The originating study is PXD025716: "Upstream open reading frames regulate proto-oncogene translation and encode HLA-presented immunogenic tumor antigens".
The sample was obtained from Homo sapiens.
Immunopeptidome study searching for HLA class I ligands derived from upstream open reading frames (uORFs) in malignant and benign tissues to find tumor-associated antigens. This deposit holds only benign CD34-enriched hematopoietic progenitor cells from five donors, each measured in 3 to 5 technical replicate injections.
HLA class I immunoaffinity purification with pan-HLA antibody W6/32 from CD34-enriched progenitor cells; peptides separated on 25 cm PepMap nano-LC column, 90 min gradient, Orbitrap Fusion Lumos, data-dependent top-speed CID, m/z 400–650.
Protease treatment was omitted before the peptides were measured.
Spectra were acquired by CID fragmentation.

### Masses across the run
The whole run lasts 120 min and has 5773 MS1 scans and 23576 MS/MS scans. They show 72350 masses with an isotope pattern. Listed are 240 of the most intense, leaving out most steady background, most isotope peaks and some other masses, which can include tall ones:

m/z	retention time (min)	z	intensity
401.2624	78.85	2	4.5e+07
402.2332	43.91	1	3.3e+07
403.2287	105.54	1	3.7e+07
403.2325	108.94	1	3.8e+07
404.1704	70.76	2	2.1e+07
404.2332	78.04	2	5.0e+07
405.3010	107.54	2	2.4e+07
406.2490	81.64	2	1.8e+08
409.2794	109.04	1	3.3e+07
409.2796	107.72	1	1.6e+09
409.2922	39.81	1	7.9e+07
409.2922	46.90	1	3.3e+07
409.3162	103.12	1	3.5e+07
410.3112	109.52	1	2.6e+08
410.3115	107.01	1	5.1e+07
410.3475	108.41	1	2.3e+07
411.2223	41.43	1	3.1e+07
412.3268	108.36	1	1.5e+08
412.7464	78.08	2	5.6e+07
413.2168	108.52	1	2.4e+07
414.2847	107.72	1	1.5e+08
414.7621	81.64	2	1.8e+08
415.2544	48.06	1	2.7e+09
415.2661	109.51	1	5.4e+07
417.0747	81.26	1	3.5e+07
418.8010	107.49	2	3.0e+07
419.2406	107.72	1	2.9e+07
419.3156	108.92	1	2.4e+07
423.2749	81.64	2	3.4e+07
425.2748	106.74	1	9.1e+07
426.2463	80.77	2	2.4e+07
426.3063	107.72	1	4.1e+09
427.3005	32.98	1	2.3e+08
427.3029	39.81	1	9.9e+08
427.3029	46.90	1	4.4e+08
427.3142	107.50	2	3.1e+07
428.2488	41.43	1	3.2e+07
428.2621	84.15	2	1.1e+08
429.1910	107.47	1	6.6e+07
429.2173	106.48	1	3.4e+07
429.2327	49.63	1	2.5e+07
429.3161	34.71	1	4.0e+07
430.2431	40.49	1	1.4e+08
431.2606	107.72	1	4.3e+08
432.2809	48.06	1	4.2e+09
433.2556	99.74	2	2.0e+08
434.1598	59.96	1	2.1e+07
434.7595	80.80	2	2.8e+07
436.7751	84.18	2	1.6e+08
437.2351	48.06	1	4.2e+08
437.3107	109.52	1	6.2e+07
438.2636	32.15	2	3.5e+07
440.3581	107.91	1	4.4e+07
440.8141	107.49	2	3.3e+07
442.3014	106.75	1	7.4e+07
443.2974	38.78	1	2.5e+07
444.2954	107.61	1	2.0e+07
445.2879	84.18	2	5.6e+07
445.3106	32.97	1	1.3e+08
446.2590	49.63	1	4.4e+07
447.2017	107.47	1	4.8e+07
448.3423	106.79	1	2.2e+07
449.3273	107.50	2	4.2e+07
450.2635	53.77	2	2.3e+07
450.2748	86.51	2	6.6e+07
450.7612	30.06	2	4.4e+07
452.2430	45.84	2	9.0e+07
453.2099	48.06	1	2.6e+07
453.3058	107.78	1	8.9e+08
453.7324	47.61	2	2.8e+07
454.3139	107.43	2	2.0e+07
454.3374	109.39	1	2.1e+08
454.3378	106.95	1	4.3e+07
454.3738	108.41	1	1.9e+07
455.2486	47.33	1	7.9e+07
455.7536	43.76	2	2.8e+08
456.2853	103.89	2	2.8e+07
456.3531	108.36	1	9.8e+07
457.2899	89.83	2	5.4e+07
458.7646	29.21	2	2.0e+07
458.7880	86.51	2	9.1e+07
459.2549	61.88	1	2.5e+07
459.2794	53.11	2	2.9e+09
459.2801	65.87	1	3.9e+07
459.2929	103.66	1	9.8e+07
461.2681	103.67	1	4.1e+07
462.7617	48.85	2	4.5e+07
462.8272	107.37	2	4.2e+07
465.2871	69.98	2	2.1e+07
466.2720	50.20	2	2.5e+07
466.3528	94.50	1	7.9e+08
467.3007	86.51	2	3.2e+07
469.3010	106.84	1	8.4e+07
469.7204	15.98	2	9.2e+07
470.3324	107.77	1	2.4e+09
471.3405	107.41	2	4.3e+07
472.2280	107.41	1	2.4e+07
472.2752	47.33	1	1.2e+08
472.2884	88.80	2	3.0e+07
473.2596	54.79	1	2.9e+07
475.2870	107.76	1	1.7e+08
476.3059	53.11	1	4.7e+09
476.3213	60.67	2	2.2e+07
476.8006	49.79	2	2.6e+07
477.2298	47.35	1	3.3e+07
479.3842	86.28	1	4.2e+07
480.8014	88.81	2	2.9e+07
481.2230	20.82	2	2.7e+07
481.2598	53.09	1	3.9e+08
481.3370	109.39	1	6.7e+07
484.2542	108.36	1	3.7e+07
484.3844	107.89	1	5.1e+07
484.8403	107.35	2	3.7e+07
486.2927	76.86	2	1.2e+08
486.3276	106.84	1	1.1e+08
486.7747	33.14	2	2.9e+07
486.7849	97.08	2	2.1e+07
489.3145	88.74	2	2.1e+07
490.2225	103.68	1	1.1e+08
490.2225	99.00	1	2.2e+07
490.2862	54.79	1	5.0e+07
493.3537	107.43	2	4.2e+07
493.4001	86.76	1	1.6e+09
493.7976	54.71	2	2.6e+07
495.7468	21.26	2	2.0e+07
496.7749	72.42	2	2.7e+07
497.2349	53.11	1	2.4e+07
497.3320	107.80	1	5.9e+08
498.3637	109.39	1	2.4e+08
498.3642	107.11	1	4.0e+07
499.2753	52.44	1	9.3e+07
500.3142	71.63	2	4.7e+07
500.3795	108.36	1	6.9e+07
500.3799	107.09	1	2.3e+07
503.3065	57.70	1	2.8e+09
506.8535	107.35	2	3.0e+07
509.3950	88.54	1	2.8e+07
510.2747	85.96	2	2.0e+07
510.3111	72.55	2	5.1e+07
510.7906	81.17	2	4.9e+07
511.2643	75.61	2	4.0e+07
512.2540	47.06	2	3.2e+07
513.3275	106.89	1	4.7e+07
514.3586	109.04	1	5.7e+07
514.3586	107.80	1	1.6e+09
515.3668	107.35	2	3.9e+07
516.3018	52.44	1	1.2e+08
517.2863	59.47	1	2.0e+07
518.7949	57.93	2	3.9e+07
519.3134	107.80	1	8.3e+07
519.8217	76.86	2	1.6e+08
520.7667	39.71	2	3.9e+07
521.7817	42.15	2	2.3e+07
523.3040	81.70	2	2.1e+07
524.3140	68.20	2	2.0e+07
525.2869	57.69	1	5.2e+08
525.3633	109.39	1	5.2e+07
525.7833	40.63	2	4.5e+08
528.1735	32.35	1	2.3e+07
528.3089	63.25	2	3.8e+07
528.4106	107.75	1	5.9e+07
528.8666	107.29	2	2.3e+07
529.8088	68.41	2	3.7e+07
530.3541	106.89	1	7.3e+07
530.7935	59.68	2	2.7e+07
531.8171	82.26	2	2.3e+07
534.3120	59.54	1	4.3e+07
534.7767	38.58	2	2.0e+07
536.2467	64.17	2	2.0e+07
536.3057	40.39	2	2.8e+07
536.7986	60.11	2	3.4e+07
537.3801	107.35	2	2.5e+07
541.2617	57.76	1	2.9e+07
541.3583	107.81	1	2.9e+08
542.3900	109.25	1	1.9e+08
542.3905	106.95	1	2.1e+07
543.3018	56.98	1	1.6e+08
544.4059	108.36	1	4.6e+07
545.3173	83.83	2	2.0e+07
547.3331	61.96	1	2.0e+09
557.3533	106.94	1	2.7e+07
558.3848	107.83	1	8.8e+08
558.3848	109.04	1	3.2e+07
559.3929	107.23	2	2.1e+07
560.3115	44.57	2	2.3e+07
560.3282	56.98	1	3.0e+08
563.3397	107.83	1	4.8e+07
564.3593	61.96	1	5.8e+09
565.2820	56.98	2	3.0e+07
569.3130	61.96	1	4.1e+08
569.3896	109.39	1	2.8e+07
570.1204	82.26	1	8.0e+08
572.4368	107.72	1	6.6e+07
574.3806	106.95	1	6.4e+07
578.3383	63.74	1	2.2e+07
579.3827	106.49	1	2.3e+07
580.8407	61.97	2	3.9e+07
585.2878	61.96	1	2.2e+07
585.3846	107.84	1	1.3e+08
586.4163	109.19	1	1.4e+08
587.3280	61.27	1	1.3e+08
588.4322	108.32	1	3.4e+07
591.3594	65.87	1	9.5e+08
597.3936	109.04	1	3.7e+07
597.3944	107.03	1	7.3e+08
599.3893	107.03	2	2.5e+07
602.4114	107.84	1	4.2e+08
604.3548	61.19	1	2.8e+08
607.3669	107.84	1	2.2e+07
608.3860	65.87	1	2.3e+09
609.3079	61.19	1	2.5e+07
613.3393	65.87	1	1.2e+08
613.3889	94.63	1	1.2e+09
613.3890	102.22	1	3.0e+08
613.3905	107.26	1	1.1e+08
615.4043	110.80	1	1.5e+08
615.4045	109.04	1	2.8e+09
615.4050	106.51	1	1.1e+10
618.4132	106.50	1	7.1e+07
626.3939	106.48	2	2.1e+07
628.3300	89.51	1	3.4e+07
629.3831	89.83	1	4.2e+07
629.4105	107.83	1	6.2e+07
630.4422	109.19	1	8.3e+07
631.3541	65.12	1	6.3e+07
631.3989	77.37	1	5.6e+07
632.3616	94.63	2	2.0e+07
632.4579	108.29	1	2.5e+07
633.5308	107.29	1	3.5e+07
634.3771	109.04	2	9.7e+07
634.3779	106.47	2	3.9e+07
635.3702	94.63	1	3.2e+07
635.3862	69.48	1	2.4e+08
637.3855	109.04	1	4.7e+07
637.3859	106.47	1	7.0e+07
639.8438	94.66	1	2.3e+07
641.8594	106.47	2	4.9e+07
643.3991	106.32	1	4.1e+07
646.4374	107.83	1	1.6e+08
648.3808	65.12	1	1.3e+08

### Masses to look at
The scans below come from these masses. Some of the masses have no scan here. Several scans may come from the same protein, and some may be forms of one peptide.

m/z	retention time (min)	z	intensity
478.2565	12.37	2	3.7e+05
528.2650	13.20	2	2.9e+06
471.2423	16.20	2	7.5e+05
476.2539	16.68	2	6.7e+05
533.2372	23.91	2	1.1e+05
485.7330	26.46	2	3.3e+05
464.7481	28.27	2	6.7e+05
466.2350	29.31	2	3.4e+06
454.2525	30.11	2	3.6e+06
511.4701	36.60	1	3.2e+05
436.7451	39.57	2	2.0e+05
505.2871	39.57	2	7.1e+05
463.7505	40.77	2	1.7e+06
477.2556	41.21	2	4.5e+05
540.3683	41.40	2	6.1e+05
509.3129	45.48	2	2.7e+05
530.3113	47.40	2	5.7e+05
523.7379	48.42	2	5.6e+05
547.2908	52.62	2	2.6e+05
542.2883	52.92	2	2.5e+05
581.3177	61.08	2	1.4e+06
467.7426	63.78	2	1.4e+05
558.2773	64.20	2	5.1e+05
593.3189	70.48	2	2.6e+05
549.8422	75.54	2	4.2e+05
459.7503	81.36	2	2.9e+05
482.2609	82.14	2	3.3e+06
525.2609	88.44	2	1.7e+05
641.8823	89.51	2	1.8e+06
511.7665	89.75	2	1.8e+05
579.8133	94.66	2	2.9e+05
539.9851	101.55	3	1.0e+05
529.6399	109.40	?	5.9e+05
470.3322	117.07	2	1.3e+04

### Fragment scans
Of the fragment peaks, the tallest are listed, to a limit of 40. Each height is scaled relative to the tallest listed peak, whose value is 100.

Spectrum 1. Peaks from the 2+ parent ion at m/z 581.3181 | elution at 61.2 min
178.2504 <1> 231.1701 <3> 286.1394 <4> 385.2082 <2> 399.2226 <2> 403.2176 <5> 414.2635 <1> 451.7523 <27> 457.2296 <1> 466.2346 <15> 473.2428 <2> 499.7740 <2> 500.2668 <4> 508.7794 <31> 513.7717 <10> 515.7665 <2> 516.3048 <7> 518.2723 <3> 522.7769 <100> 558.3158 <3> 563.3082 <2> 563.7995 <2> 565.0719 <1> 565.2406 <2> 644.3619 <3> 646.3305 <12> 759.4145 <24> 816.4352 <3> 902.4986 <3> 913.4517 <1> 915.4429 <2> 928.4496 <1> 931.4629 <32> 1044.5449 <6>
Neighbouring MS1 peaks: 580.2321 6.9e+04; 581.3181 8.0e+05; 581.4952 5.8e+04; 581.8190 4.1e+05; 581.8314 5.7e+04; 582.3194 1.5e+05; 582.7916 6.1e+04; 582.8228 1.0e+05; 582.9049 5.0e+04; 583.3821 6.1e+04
Interpretation: FRDVQIGDIV (99%)
From: Small ribosomal subunit protein uS17 (RPS11, P62280)
Ions assigned: 231.17 y2, 286.14 IGD internal, 385.21 y4-H2O, 399.22 IGDI internal, 403.22 y4, 457.23 b8-H2O++, 466.23 b8++, 500.27 b4-H2O, 513.77 b9-H2O++, 516.30 y5, 518.27 b4, 522.78 b9++, 644.36 y6, 646.33 b5, 759.41 b6, 816.44 b7, 913.45 b8-H2O, 931.46 b8, 1044.54 b9

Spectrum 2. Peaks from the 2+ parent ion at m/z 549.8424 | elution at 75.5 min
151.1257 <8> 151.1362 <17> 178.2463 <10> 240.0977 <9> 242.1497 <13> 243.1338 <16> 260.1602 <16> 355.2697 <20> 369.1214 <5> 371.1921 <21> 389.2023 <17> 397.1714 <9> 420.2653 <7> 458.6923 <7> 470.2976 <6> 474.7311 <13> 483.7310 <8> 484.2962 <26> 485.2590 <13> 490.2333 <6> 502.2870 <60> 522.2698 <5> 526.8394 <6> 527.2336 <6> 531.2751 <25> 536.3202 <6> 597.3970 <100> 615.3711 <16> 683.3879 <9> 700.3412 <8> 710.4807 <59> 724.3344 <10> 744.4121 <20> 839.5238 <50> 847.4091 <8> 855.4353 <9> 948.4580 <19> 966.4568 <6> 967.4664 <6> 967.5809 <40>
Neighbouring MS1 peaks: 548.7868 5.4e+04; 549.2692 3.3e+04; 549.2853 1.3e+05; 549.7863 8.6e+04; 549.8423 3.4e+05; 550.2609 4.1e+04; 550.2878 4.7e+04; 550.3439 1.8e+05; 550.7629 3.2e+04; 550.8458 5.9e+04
Interpretation: KLIEILEQL (99%)
From: Dehydrogenase/reductase SDR family member 12 (DHRS12, A0PJE2)
Ions assigned: 242.15 y2-H2O, 243.13 y2-NH3, 260.16 y2, 355.27 b3, 371.19 y3-H2O, 389.20 y3, 420.27 b7++, 484.30 b8++, 485.26 y4-NH3, 502.29 y4, 597.40 b5, 615.37 y5, 710.48 b6, 744.41 y6, 839.52 b7, 967.58 b8

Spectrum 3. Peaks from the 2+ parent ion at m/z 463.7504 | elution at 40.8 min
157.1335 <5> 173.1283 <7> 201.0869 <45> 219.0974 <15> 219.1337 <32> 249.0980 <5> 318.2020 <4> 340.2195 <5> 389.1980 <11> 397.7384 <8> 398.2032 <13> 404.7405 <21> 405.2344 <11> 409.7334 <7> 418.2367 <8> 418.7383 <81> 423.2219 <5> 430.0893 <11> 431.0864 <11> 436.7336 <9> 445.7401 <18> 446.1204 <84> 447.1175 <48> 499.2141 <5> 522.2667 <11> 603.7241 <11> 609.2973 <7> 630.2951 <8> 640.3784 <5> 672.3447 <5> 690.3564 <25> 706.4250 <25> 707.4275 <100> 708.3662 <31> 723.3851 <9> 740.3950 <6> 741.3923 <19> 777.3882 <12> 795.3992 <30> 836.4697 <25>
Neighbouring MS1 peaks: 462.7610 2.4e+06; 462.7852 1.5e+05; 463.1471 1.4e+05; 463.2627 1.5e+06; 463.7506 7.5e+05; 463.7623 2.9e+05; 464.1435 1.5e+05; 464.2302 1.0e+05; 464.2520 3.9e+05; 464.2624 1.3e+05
Interpretation: EHIAASVSI (99%)
From: Large proline-rich protein BAG6 (BAG6, P46379)
Ions assigned: 219.13 y2, 249.10 b2-H2O, 318.20 y3, 389.20 b8-H2O++, 398.20 b8++, 405.23 y4, 522.27 b5, 609.30 b6, 690.36 b7-H2O, 708.37 b7, 777.39 b8-H2O, 795.40 b8

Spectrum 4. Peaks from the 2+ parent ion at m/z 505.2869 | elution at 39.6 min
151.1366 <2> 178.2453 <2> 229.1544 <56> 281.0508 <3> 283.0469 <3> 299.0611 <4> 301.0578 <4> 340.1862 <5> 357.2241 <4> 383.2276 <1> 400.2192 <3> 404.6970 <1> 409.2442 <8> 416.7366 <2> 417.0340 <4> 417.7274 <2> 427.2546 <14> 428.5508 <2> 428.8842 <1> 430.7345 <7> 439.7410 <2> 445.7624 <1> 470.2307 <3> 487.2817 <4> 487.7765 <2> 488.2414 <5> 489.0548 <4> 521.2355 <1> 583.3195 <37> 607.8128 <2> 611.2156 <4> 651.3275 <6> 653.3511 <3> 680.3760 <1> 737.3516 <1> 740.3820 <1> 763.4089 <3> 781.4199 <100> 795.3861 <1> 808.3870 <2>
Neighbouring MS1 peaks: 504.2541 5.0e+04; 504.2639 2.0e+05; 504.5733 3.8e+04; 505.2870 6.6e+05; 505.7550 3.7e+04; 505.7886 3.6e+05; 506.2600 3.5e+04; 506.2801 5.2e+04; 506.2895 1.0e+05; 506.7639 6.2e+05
Interpretation: RLSPEPTPL (99%)
From: Eukaryotic translation initiation factor 4 gamma 1 (EIF4G1, Q04637)
Ions assigned: 229.15 y2, 357.22 b3, 409.24 y4-H2O, 427.25 y4, 430.73 b8-H2O++, 439.74 b8++, 583.32 b5, 653.35 y6, 680.38 b6, 740.38 y7, 763.41 b7-H2O, 781.42 b7

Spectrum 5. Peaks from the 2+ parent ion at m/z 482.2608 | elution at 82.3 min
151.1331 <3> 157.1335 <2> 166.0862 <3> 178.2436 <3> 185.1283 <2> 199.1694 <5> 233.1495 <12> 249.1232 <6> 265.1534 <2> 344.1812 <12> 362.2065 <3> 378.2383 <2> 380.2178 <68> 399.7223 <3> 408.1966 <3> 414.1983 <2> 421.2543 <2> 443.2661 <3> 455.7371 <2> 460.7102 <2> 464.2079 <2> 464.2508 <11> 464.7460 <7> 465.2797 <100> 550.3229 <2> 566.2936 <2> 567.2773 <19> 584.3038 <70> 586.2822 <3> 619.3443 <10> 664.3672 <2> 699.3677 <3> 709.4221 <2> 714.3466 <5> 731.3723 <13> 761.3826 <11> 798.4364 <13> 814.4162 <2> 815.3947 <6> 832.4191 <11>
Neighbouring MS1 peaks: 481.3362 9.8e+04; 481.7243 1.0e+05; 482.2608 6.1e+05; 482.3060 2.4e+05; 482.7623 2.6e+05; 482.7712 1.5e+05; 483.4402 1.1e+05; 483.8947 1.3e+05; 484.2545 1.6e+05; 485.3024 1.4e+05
Interpretation: ALDNGLFTL (99%)
From: Protein FRG1 (FRG1, Q14331)
Ions assigned: 157.13 a2, 185.13 b2, 233.15 y2, 249.12 FT internal, 362.21 y3-H2O, 380.22 y3, 414.20 b4, 550.32 y5, 566.29 b6-H2O, 567.28 b6-NH3, 584.30 b6, 664.37 y6, 714.35 b7-NH3, 731.37 b7, 761.38 y7-H2O, 814.42 b8-H2O, 815.39 b8-NH3, 832.42 b8
Another precursor seems to contribute: NADTLALVF, 2+, precursor 482.26. Ions: 166.09 y1, 265.15 y2, 378.24 y3, 586.28 b6, 699.37 b7, 798.44 b8

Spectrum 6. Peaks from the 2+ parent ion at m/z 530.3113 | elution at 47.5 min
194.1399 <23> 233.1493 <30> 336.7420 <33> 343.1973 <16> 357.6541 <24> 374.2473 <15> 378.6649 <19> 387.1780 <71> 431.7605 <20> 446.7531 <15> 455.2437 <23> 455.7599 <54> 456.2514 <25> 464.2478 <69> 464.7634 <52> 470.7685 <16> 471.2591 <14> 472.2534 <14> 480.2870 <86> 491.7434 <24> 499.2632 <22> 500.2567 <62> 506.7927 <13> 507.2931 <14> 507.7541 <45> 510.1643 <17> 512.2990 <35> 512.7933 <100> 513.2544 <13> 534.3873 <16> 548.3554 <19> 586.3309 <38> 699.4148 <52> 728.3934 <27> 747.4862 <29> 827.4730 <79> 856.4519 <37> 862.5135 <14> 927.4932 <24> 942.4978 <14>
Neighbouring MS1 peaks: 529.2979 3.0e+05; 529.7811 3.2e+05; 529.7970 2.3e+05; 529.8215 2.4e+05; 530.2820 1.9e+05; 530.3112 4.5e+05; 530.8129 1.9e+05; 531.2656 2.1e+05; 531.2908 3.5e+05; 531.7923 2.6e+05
Interpretation: QRTSILQTL (99%)
From: TNFAIP3-interacting protein 1 (TNIP1, Q15025)
Ions assigned: 233.15 y2, 343.20 y3-H2O, 455.76 b8-H2O++, 456.25 b8-NH3++, 464.76 b8++, 586.33 b5, 699.41 b6, 827.47 b7

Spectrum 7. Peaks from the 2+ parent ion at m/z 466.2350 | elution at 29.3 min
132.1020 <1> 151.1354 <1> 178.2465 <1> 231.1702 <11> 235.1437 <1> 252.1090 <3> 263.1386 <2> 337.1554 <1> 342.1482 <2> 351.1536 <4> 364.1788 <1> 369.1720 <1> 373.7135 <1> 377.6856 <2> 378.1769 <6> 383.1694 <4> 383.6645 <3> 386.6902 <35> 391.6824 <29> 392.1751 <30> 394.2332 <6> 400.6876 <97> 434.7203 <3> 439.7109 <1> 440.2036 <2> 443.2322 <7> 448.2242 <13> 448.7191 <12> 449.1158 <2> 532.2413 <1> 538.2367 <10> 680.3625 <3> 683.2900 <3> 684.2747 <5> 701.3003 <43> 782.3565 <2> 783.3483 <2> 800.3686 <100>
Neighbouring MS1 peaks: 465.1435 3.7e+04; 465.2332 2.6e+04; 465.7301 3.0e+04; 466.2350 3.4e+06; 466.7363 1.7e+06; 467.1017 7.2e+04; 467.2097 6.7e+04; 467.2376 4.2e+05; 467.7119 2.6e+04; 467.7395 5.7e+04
Interpretation: NHQGTYVL (99%)
From: Trafficking protein particle complex subunit 6A (TRAPPC6A, O75865)
Ions assigned: 132.10 y1, 231.17 y2, 235.14 YV-CO internal, 252.11 b2, 263.14 YV internal, 342.15 b6-H2O++, 351.15 b6++, 391.68 b7-H2O++, 392.18 b7-NH3++, 394.23 y3, 400.69 b7++, 538.24 b5, 680.36 y6, 683.29 b6-H2O, 684.27 b6-NH3, 701.30 b6, 782.36 b7-H2O, 783.35 b7-NH3, 800.37 b7

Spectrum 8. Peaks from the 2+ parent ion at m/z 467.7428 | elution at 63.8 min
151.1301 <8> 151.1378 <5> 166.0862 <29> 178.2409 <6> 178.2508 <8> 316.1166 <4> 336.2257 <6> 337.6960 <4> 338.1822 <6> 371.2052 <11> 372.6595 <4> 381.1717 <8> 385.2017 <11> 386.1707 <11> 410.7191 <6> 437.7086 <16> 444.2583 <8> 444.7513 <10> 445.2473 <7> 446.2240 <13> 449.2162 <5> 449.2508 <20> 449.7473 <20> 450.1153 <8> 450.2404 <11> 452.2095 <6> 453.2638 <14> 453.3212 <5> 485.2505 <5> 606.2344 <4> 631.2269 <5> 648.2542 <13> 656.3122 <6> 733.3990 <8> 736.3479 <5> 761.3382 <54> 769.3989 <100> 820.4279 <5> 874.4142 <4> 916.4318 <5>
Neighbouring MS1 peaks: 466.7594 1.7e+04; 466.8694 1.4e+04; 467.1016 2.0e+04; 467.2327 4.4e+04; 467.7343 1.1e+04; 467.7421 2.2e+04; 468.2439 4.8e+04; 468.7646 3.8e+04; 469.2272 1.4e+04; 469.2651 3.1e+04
Interpretation: SHIFGGGLF (99%)
From: DnaJ homolog subfamily A member 2 (DNAJA2, O60884)
Ions assigned: 166.09 y1, 338.18 b3, 385.20 b8++, 485.25 b4, 656.31 b7, 769.40 b8

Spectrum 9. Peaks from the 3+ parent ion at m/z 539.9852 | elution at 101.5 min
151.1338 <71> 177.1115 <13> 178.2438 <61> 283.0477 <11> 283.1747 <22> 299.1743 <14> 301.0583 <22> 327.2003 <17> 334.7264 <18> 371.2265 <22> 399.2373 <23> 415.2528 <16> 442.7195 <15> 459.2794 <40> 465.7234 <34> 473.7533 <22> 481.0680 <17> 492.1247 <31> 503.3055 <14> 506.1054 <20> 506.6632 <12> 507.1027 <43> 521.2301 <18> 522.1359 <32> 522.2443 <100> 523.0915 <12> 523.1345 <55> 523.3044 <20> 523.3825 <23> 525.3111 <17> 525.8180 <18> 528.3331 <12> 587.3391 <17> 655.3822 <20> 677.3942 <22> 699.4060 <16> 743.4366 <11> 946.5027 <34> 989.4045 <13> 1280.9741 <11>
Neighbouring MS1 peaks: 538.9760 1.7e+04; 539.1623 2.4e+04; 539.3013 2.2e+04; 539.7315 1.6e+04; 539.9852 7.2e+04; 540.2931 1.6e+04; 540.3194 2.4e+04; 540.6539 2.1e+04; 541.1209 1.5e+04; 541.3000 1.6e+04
Interpretation: no confident match

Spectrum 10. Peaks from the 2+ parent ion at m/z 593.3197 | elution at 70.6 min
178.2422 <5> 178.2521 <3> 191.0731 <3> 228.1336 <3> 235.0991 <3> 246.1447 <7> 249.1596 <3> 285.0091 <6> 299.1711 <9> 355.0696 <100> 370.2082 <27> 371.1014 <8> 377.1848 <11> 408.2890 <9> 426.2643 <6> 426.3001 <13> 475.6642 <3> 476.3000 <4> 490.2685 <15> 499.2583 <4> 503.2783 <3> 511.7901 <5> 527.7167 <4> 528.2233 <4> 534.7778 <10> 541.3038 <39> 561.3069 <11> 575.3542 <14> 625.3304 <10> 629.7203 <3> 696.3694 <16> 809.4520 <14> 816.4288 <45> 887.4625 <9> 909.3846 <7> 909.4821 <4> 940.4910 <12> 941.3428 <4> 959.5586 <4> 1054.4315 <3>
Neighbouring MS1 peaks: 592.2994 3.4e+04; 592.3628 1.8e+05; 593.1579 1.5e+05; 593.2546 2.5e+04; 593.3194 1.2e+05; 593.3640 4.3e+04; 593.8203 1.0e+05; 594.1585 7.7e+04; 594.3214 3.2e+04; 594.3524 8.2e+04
Interpretation: GLQAPSAALMQV (99%)
From: FK506-binding protein 15 (FKBP15, Q5T1M5)
Ions assigned: 228.13 y2-H2O, 246.14 y2, 299.17 b3, 370.21 b4, 377.18 y3, 490.27 y4, 561.31 y5, 625.33 b7, 696.37 b8, 809.45 b9, 816.43 y8, 887.46 y9, 940.49 b10

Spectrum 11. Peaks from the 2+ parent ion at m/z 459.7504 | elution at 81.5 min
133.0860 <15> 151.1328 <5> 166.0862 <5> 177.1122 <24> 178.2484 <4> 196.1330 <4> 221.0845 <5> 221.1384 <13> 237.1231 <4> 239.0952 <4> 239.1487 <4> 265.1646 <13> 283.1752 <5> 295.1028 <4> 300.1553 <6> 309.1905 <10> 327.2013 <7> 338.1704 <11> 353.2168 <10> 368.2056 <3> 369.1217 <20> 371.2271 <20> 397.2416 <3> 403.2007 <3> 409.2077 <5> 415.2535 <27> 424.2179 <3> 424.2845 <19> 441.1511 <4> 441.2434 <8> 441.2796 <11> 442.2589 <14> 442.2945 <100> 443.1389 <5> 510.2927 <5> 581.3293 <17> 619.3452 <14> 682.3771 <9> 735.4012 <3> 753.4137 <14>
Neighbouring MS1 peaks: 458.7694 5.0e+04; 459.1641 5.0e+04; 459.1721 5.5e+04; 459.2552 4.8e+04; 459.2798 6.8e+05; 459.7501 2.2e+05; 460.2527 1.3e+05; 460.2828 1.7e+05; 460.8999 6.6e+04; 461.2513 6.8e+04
Interpretation: DALPIATAF (99%)
From: F-BAR domain only protein 1 (FCHO1, O14526)
Ions assigned: 166.09 y1, 237.12 y2, 300.16 b3, 338.17 y3, 409.21 y4, 510.29 b5, 581.33 b6, 619.35 y6, 682.38 b7, 735.40 b8-H2O, 753.41 b8

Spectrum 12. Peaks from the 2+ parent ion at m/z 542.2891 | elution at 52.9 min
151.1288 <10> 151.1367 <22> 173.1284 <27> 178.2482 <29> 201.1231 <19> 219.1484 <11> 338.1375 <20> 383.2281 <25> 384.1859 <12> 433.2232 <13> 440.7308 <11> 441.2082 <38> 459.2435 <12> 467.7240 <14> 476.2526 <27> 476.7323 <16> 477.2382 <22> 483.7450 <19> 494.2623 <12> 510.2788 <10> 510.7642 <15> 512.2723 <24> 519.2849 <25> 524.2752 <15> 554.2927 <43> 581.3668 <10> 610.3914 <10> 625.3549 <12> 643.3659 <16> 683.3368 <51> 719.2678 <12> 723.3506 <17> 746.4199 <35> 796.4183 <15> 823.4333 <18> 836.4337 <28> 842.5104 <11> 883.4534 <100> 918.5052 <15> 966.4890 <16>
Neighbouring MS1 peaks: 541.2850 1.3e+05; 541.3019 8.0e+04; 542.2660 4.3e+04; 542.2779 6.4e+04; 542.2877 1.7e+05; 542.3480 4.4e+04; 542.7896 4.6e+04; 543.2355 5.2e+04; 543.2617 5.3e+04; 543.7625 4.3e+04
Interpretation: SLSIEIGHEV (99%)
From: BET1 homolog (BET1, O15155)
Ions assigned: 173.13 a2, 201.12 b2, 383.23 b4-H2O, 384.19 y3, 433.22 y8-H2O++, 441.21 y4, 483.75 b9++, 512.27 b5-H2O, 554.29 y5, 625.35 b6-H2O, 643.37 b6, 683.34 y6, 796.42 y7, 883.45 y8, 966.49 b9

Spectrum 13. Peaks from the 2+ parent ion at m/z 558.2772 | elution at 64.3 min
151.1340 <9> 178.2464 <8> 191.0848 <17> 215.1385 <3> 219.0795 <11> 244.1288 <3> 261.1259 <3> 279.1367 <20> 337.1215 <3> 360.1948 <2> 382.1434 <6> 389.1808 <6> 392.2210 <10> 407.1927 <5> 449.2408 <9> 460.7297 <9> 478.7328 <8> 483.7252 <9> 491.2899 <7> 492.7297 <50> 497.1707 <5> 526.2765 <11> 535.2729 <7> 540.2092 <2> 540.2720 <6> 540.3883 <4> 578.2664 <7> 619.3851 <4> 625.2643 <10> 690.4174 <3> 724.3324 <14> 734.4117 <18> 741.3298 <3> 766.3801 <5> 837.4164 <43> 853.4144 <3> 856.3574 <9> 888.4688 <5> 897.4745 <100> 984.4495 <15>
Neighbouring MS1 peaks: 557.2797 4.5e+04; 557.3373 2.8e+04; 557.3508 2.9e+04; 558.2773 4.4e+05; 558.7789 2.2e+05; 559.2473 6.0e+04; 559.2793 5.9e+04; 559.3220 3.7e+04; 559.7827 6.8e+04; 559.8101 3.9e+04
Interpretation: SMYDKVLM(ox)L (99%)
From: General transcription factor 3C polypeptide 5 (GTF3C5, Q9Y5Q8)
Ions assigned: 191.08 a2, 215.14 y2-CH4SO, 219.08 b2, 244.13 DK internal, 261.13 y2-H2O, 279.14 y2, 360.19 VLM(ox) internal, 382.14 b3, 392.22 y3, 407.19 YDK internal, 449.24 y7++, 483.73 b8-H2O++, 491.29 y4, 492.73 b8++, 497.17 b4, 526.28 precursor-CH4SO++, 619.39 y5, 625.26 b5, 724.33 b6, 734.41 y6, 837.42 b7, 897.47 y7, 984.45 b8

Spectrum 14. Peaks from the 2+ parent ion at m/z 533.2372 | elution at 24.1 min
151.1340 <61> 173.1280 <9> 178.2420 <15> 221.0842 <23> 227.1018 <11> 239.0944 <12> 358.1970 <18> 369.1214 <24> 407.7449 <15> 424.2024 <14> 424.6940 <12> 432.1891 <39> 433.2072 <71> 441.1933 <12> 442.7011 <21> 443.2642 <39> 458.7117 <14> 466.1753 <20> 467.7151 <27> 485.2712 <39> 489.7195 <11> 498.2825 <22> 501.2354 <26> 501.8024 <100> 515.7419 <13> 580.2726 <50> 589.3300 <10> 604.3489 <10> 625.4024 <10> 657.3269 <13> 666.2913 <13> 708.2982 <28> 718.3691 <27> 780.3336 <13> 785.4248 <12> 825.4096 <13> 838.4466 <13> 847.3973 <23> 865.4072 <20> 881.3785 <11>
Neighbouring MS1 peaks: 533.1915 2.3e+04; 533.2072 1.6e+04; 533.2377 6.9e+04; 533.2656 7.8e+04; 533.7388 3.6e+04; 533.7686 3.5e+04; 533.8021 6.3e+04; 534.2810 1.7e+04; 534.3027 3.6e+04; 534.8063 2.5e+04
Interpretation: SPTNTVHM(ox)Y (99%)
From: Ubiquitin carboxyl-terminal hydrolase 8 (USP8, P40818)
Ions assigned: 432.19 y7-H2O++, 441.19 y7++, 442.70 b8++, 466.18 y3, 489.72 y8++, 501.24 b5, 666.29 y5, 780.33 y6, 881.38 y7
Another precursor seems to contribute: SLM(ox)EKNQSL, 2+, precursor 533.27. Ions: 589.33 y5, 718.37 y6, 847.40 b7, 865.41 y7

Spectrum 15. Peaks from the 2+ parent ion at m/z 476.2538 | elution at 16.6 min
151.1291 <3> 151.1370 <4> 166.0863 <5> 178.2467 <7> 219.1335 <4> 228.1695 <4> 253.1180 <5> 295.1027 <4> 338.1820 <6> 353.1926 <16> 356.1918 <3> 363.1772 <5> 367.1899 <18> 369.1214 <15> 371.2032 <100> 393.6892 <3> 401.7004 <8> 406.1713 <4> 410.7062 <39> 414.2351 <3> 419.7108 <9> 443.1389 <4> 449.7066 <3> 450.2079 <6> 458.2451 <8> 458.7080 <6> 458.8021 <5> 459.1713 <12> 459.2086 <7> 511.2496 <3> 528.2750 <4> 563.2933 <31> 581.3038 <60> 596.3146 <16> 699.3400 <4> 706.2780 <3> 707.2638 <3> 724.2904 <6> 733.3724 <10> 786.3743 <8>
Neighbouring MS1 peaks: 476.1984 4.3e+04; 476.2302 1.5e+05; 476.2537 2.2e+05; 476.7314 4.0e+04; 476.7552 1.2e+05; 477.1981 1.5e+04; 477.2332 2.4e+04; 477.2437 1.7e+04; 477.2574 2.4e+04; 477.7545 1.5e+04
Interpretation: VRDPGAHSL (98%)
From: Transcription factor 20 (TCF20, Q9UGU0)
Ions assigned: 219.13 y2, 338.18 y3-H2O, 353.19 b3-H2O, 356.19 y3, 363.18 PGAH internal, 367.19 b7++, 371.20 b3, 401.70 b8-H2O++, 410.71 b8++, 450.21 PGAHS internal, 563.29 y6-H2O, 581.30 y6, 596.31 b6, 733.37 b7
Another precursor seems to contribute: VKDANGNSF, 2+, precursor 476.23. Ions: 166.09 y1, 228.17 b2, 253.12 y2, 414.24 b4, 528.28 b5, 699.34 b7, 724.29 y7, 786.37 b8

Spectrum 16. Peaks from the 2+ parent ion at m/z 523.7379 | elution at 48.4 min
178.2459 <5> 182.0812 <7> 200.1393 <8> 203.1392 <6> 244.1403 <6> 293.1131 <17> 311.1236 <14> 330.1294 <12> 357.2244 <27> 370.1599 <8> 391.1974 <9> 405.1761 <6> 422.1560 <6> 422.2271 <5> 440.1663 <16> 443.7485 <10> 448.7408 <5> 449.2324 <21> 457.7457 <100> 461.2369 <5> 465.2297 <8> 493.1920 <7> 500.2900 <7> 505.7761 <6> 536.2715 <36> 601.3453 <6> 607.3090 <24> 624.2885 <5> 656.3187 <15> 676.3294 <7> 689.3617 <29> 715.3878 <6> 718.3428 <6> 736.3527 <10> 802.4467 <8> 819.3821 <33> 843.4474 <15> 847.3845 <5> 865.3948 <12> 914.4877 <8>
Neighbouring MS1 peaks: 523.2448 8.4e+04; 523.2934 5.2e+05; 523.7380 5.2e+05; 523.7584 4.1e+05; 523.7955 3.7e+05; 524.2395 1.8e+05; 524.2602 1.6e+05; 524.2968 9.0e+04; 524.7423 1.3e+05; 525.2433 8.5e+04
Interpretation: SATYIAEEY (99%)
From: DNA replication licensing factor MCM3 (MCM3, P25205)
Ions assigned: 182.08 y1, 293.11 y2-H2O, 311.12 y2, 330.13 AEE internal, 405.18 b4-H2O, 422.16 y3-H2O, 440.17 y3, 493.19 y4-H2O, 536.27 b5, 607.31 b6, 624.29 y5, 718.34 b7-H2O, 736.35 b7, 847.38 b8-H2O, 865.39 b8
Another precursor seems to contribute: SRIPFNQAL, 2+, precursor 523.29. Ions: 203.14 y2, 244.14 b2, 357.22 b3, 601.35 b5, 689.36 y6, 715.39 b6, 802.45 y7, 843.45 b7, 914.49 b8

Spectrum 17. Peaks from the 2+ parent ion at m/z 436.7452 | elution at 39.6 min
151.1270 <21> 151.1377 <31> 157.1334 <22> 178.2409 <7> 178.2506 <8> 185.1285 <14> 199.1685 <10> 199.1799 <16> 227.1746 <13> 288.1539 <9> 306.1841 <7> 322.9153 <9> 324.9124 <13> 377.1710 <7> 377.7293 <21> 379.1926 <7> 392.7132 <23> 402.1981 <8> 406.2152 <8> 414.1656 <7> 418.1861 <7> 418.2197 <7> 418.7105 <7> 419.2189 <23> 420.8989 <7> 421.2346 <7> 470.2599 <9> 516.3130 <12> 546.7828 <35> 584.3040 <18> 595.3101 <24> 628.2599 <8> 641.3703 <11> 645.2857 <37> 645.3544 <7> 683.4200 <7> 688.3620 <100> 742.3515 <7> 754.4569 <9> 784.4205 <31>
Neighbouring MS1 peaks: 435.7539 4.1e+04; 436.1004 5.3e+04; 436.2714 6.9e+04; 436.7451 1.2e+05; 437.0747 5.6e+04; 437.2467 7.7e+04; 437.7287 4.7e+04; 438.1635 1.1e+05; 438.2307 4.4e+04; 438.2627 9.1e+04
Interpretation: ALGDIREV (90%)
From: Ankyrin repeat domain-containing protein 40 (ANKRD40, Q6AI12)
Ions assigned: 157.13 a2, 185.13 b2, 392.71 y7-NH3++, 470.26 b5, 516.31 y4, 688.36 y6, 784.42 y7-NH3

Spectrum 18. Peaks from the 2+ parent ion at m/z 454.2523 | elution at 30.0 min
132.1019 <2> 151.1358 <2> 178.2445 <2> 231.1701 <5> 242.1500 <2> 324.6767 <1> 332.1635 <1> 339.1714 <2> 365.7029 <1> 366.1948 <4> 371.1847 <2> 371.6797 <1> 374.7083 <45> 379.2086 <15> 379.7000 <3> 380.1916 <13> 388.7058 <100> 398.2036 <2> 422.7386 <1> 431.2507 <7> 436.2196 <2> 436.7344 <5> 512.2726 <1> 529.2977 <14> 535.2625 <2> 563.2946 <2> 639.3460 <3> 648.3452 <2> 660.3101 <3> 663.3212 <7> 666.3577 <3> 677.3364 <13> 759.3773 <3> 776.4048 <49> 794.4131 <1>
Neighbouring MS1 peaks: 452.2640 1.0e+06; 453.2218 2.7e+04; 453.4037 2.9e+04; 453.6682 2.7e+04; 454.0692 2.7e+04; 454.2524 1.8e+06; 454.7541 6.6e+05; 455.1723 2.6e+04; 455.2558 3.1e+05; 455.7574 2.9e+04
Interpretation: IQHPSNVL (99%)
From: Heterogeneous nuclear ribonucleoprotein L (HNRNPL, P14866)
Ions assigned: 132.10 y1, 231.17 y2, 242.15 b2, 324.68 y6-H2O++, 339.17 b6++, 379.21 b3, 379.70 b7-H2O++, 380.19 b7-NH3++, 388.71 b7++, 398.20 PSNV internal, 512.27 y5-NH3, 529.30 y5, 563.29 b5, 648.35 y6-H2O, 660.31 b6-NH3, 666.36 y6, 677.34 b6, 759.38 b7-NH3, 776.40 b7, 794.41 y7

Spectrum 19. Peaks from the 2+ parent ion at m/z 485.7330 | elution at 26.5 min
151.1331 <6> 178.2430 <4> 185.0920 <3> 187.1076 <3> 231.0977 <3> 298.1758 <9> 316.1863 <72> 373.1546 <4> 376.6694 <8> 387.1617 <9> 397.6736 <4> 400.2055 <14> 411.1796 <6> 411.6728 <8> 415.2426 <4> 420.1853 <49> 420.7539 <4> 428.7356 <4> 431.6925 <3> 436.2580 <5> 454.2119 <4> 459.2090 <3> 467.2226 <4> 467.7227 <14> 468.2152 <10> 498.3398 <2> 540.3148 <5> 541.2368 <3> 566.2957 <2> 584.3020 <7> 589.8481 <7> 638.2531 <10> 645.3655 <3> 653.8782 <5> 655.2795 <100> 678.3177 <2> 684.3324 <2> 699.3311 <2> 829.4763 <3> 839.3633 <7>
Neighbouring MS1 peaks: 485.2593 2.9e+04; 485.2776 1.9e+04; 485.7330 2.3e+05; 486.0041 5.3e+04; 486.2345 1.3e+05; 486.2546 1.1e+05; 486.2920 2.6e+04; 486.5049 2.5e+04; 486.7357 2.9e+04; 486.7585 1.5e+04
Interpretation: DRDPGNPSL (99%)
From: DnaJ homolog subfamily C member 4 (DNAJC4, Q9NNZ3)
Ions assigned: 185.09 PS internal, 298.18 y3-H2O, 316.19 y3, 376.67 b7++, 387.16 b3, 411.18 b8-H2O++, 411.67 b8-NH3++, 420.19 b8++, 541.24 b5, 566.30 y6-H2O, 584.30 y6, 638.25 b6-NH3, 655.28 b6, 699.33 y7, 839.36 b8

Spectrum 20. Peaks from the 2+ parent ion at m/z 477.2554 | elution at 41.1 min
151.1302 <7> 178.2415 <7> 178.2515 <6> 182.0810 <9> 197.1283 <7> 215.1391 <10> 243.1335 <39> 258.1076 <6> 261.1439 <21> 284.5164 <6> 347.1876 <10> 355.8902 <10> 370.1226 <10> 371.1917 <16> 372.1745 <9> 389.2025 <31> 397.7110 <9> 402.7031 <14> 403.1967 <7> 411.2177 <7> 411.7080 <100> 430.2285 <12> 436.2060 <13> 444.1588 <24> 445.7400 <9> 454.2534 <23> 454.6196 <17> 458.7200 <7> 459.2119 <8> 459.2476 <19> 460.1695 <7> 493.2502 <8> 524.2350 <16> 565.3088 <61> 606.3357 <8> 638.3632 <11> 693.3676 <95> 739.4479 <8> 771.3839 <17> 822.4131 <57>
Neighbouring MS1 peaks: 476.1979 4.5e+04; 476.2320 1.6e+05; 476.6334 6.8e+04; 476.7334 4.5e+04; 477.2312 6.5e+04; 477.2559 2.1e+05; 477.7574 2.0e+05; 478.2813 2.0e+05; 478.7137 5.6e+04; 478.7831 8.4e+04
Interpretation: GHASLVQEL (60%); or GHTAVVQEL (30%)
From: Serine dehydratase-like (SDSL, Q96GA7), if the peptide is right
Ions assigned for the first candidate: 243.13 y2-H2O, 258.11 QE internal, 261.14 y2, 347.19 b7++, 371.19 y3-H2O, 372.17 y3-NH3, 389.20 y3, 402.70 b8-H2O++, 403.20 b8-NH3++, 411.71 b8++, 565.31 b6, 693.37 b7, 822.41 b8

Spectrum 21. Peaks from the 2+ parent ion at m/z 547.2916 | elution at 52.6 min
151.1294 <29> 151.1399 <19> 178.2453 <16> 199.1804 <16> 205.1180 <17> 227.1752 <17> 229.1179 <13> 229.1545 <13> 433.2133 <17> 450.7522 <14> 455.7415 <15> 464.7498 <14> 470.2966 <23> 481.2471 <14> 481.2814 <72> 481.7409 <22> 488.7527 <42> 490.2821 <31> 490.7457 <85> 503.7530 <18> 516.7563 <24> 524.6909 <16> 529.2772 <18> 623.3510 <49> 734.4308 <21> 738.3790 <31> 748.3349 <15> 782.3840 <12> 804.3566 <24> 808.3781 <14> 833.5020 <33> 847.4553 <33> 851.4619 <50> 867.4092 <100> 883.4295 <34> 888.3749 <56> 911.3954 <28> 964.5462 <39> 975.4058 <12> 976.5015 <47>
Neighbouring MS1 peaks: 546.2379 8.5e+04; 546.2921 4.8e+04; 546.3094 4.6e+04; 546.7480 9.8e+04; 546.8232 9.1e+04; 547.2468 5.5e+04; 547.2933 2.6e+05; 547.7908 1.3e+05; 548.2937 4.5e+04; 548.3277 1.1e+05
Interpretation: ILDKFTEEV (99%)
From: 4-trimethylaminobutyraldehyde dehydrogenase (ALDH9A1, P49189)
Ions assigned: 199.18 a2, 227.18 b2, 229.12 y2-H2O, 470.30 b4, 481.74 y8-H2O++, 488.75 b8++, 490.75 y8++, 847.46 b7, 867.41 y7, 976.50 b8

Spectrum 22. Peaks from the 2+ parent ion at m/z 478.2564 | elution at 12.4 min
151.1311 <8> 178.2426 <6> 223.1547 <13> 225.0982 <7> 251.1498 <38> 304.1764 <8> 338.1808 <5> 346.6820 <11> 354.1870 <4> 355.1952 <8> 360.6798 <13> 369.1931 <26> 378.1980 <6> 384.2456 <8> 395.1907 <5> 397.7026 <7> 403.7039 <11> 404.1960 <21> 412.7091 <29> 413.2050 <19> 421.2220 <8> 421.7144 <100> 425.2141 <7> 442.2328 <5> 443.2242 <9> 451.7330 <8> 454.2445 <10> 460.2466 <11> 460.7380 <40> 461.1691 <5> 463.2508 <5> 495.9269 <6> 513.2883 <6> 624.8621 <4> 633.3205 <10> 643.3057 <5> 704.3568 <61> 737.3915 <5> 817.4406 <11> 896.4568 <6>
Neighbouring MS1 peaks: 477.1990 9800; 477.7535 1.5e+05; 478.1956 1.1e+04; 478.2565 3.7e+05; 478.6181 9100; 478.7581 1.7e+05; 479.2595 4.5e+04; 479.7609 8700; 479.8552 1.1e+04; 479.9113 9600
Interpretation: RRAESHSL (99%)
From: Genetic suppressor element 1 (GSE1, Q14687)
Ions assigned: 338.18 y3-H2O, 360.68 b6-NH3++, 369.19 b6++, 384.25 b3, 403.70 b7-H2O++, 404.20 b7-NH3++, 412.71 b7++, 425.21 y4-H2O, 443.22 y4, 513.29 b4, 643.31 y6

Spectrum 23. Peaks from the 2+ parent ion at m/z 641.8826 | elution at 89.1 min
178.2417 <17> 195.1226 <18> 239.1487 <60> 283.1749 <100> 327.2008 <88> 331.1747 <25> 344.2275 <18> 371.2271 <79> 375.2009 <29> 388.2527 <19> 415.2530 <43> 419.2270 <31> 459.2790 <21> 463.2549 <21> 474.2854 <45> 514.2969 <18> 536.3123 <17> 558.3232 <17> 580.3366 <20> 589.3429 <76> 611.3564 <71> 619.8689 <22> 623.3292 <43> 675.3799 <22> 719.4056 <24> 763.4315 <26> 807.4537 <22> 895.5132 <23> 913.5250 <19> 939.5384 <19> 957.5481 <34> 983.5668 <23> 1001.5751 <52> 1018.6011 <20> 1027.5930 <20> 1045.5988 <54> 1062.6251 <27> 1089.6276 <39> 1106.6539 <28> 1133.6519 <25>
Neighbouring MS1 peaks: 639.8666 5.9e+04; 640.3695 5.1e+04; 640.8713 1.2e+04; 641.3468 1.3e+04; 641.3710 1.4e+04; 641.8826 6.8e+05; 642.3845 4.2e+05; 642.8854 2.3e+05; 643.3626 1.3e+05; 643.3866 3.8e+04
Interpretation: no confident match

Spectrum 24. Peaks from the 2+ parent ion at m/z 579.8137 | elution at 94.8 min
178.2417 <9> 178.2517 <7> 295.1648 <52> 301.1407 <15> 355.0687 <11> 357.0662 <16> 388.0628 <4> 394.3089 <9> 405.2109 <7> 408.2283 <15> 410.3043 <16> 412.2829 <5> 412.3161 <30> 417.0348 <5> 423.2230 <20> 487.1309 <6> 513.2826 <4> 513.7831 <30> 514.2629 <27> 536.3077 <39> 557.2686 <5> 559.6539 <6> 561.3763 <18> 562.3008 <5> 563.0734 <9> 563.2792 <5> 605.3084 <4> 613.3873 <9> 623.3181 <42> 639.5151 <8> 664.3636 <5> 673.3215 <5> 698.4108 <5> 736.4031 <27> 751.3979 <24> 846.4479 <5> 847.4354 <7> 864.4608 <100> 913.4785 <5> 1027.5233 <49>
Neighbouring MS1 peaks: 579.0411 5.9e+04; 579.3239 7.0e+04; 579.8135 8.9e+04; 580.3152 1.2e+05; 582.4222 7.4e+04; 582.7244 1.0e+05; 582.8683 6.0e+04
Interpretation: FLFSQLQYL (99%)
From: Nuclear pore complex protein Nup205 (NUP205, Q92621)
Ions assigned: 295.16 y2, 405.21 y3-H2O, 408.23 b3, 423.22 y3, 536.31 y4, 605.31 b5-H2O, 623.32 b5, 664.36 y5, 736.40 b6, 751.40 y6, 846.45 b7-H2O, 847.44 b7-NH3, 864.46 b7, 1027.52 b8

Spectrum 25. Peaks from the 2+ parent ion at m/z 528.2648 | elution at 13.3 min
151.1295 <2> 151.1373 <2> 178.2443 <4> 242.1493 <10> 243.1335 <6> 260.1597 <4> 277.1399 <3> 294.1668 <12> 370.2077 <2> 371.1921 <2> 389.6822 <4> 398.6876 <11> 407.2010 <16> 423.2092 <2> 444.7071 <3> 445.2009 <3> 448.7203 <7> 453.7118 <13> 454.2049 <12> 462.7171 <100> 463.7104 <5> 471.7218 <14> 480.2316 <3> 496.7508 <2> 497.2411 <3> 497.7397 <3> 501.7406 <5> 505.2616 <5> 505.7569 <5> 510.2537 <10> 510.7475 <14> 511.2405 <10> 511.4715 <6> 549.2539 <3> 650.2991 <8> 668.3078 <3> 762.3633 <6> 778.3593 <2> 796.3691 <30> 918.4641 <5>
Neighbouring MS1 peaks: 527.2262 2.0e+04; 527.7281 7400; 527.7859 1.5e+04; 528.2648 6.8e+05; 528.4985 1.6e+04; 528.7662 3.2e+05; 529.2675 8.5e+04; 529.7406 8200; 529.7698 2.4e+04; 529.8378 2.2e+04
Interpretation: HREGSTQQL (99%)
From: RNA-binding protein 26 (RBM26, Q5T8P6)
Ions assigned: 242.15 y2-H2O, 243.13 y2-NH3, 260.16 y2, 277.14 b2-NH3, 294.17 b2, 370.21 y3-H2O, 371.19 y3-NH3, 389.68 b7-H2O++, 398.69 b7++, 423.21 b3, 445.20 STQQ internal, 453.71 b8-H2O++, 454.20 b8-NH3++, 462.72 b8++, 480.23 b4, 549.25 b5-H2O, 650.30 b6-H2O, 668.31 b6, 762.36 y7, 778.36 b7-H2O, 796.37 b7, 918.46 y8

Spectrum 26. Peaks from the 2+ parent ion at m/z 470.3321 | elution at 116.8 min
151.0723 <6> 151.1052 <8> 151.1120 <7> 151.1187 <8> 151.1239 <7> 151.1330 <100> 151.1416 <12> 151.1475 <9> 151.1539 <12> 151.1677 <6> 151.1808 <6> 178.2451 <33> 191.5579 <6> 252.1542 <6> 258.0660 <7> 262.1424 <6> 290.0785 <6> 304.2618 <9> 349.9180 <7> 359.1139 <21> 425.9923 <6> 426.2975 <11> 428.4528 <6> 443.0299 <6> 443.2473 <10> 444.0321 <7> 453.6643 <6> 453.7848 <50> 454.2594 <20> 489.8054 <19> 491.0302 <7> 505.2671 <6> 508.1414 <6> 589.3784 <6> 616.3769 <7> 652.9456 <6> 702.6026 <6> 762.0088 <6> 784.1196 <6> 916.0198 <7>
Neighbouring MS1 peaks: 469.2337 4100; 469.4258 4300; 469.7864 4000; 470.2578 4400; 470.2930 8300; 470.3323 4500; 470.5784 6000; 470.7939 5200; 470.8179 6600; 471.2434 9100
Interpretation: none found

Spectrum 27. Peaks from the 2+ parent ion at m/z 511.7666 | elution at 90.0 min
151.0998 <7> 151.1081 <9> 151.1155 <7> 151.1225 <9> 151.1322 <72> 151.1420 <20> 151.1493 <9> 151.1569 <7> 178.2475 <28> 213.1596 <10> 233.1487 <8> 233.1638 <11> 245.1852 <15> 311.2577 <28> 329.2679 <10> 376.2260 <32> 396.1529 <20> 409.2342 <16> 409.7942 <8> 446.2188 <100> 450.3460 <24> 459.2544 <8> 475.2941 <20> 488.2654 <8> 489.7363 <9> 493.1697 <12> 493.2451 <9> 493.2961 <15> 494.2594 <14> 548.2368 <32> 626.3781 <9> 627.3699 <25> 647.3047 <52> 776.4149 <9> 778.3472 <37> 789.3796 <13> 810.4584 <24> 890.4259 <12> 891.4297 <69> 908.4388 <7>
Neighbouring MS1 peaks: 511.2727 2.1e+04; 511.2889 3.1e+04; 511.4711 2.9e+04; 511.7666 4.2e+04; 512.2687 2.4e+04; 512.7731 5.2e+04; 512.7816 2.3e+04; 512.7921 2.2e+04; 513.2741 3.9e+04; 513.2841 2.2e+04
Interpretation: SM(ox)VDVVMLL (99%)
From: Large proline-rich protein BAG6 (BAG6, P46379)
Ions assigned: 245.19 y2, 376.23 y3, 475.29 y4, 548.24 b5, 647.30 b6, 778.35 b7, 891.43 b8

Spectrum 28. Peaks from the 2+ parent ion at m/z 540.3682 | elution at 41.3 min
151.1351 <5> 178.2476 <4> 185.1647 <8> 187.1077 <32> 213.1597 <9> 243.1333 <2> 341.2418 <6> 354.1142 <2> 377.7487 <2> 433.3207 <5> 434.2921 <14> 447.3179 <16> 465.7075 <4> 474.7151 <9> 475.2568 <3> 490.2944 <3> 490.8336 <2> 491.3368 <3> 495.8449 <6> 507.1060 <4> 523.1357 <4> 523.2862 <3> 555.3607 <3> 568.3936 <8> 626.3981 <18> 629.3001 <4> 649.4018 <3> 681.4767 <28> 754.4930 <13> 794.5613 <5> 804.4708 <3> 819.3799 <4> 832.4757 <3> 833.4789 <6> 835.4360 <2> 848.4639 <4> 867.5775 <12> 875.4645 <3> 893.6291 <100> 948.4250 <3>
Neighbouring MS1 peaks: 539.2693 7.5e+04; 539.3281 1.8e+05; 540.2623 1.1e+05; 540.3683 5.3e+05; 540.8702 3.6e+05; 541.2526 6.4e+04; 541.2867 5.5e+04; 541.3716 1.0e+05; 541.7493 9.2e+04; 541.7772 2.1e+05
Interpretation: VLLKARLVPA (99%)
From: Protein FAM171B (FAM171B, Q6P995)
Ions assigned: 185.16 a2, 187.11 y2, 213.16 b2, 341.24 b6++, 377.75 y7++, 434.29 y8++, 447.32 b8++, 490.83 y9++, 491.34 y9++ isotope, 495.84 b9++, 555.36 y5, 626.40 y6, 681.48 b6, 754.49 y7, 794.56 b7, 867.58 y8, 893.63 b8

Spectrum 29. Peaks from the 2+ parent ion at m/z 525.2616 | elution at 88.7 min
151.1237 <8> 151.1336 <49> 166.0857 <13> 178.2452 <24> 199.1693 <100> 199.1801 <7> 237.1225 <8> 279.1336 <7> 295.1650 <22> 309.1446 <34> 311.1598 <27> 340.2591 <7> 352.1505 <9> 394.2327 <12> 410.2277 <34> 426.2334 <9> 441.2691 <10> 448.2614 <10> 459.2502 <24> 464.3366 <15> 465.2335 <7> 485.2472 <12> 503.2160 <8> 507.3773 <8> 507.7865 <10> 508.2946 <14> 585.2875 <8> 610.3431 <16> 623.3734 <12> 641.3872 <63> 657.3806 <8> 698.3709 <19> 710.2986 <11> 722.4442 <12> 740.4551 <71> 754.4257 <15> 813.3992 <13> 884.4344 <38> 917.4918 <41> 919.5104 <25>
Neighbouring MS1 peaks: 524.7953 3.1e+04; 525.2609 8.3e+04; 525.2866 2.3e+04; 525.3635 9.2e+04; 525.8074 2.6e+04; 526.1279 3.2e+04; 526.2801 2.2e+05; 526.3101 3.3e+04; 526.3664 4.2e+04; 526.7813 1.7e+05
Interpretation: EAVGDLLDAF (90%)
From: Eukaryotic translation initiation factor 4 gamma 1 (EIF4G1, Q04637)
Ions assigned: 166.09 y1, 237.12 y2, 352.15 y3, 465.23 y4, 585.29 b6, 698.37 b7, 813.40 b8, 884.43 b9

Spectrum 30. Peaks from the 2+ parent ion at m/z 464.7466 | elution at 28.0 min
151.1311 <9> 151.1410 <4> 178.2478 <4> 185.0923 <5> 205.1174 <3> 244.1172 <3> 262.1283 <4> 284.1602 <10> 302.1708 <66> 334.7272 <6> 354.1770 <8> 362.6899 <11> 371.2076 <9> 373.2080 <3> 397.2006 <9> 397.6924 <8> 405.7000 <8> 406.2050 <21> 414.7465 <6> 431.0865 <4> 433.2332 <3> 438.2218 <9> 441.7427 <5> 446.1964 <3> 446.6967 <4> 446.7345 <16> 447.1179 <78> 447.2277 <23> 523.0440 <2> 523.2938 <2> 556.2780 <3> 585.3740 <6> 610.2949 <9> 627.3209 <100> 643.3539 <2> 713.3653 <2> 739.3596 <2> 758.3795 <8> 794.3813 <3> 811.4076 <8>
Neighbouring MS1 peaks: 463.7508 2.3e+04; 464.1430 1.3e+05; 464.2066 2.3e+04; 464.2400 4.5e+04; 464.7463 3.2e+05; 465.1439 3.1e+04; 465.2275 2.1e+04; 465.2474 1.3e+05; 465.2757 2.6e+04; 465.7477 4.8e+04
Interpretation: GLDRNAPSV (99%)
From: Cleavage stimulation factor subunit 3 (CSTF3, Q12996)
Ions assigned: 185.09 PS internal, 205.12 y2, 284.16 y3-H2O, 302.17 y3, 354.18 b7-NH3++, 362.69 b7++, 373.21 y4, 397.20 b8-H2O++, 397.69 b8-NH3++, 406.21 b8++, 556.28 b5, 610.29 b6-NH3, 627.32 b6, 643.35 y6, 758.38 y7, 794.38 b8-NH3, 811.41 b8

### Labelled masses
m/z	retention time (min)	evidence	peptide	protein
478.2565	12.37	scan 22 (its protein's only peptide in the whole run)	RRAESHSL	GSE1 (rests on one peptide)
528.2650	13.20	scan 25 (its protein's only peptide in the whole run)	HREGSTQQL	RBM26 (rests on one peptide)
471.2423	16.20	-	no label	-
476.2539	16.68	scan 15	VRDPGAHSL	TCF20
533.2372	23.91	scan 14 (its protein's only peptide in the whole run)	SPTNTVHM(ox)Y	USP8 (rests on one peptide)
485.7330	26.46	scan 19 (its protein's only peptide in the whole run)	DRDPGNPSL	DNAJC4 (rests on one peptide)
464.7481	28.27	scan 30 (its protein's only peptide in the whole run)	GLDRNAPSV	CSTF3 (rests on one peptide)
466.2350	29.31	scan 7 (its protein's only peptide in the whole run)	NHQGTYVL	TRAPPC6A (rests on one peptide)
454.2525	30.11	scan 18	IQHPSNVL	HNRNPL
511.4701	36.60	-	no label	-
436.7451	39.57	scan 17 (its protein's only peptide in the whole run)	ALGDIREV	ANKRD40 (rests on one peptide)
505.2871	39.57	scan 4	RLSPEPTPL	EIF4G1
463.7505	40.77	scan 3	EHIAASVSI	BAG6
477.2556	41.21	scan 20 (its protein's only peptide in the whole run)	GHASLVQEL (uncertain)	SDSL, if the peptide is right (rests on one peptide)
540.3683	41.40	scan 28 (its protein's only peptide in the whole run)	VLLKARLVPA	FAM171B (rests on one peptide)
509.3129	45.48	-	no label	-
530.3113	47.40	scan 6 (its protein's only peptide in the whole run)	QRTSILQTL	TNIP1 (rests on one peptide)
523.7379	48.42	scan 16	SATYIAEEY	MCM3
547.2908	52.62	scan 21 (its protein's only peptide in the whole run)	ILDKFTEEV	ALDH9A1 (rests on one peptide)
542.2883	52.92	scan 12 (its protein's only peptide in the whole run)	SLSIEIGHEV	BET1 (rests on one peptide)
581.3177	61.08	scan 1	FRDVQIGDIV	RPS11
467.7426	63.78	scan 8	SHIFGGGLF	DNAJA2
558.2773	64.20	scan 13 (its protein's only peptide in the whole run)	SMYDKVLM(ox)L	GTF3C5 (rests on one peptide)
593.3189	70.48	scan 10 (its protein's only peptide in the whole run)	GLQAPSAALMQV	FKBP15 (rests on one peptide)
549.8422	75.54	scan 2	KLIEILEQL	DHRS12
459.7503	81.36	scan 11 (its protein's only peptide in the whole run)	DALPIATAF	FCHO1 (rests on one peptide)
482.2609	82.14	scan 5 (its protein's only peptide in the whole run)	ALDNGLFTL	FRG1 (rests on one peptide)
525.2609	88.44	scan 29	EAVGDLLDAF	EIF4G1
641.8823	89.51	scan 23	no label	-
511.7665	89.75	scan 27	SM(ox)VDVVMLL	BAG6
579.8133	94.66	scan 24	FLFSQLQYL	NUP205
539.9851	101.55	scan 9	no label	-
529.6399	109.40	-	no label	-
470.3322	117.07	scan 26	no label	-

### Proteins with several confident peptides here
- Scans 3 and 27: 2 peptides of Large proline-rich protein BAG6 (BAG6, P46379). These scans cover residues 44-52 and 763-771 of its 1132 residues.
- Scans 4 and 29: 2 peptides of Eukaryotic translation initiation factor 4 gamma 1 (EIF4G1, Q04637). These scans cover residues 312-320 and 525-534 of its 1599 residues.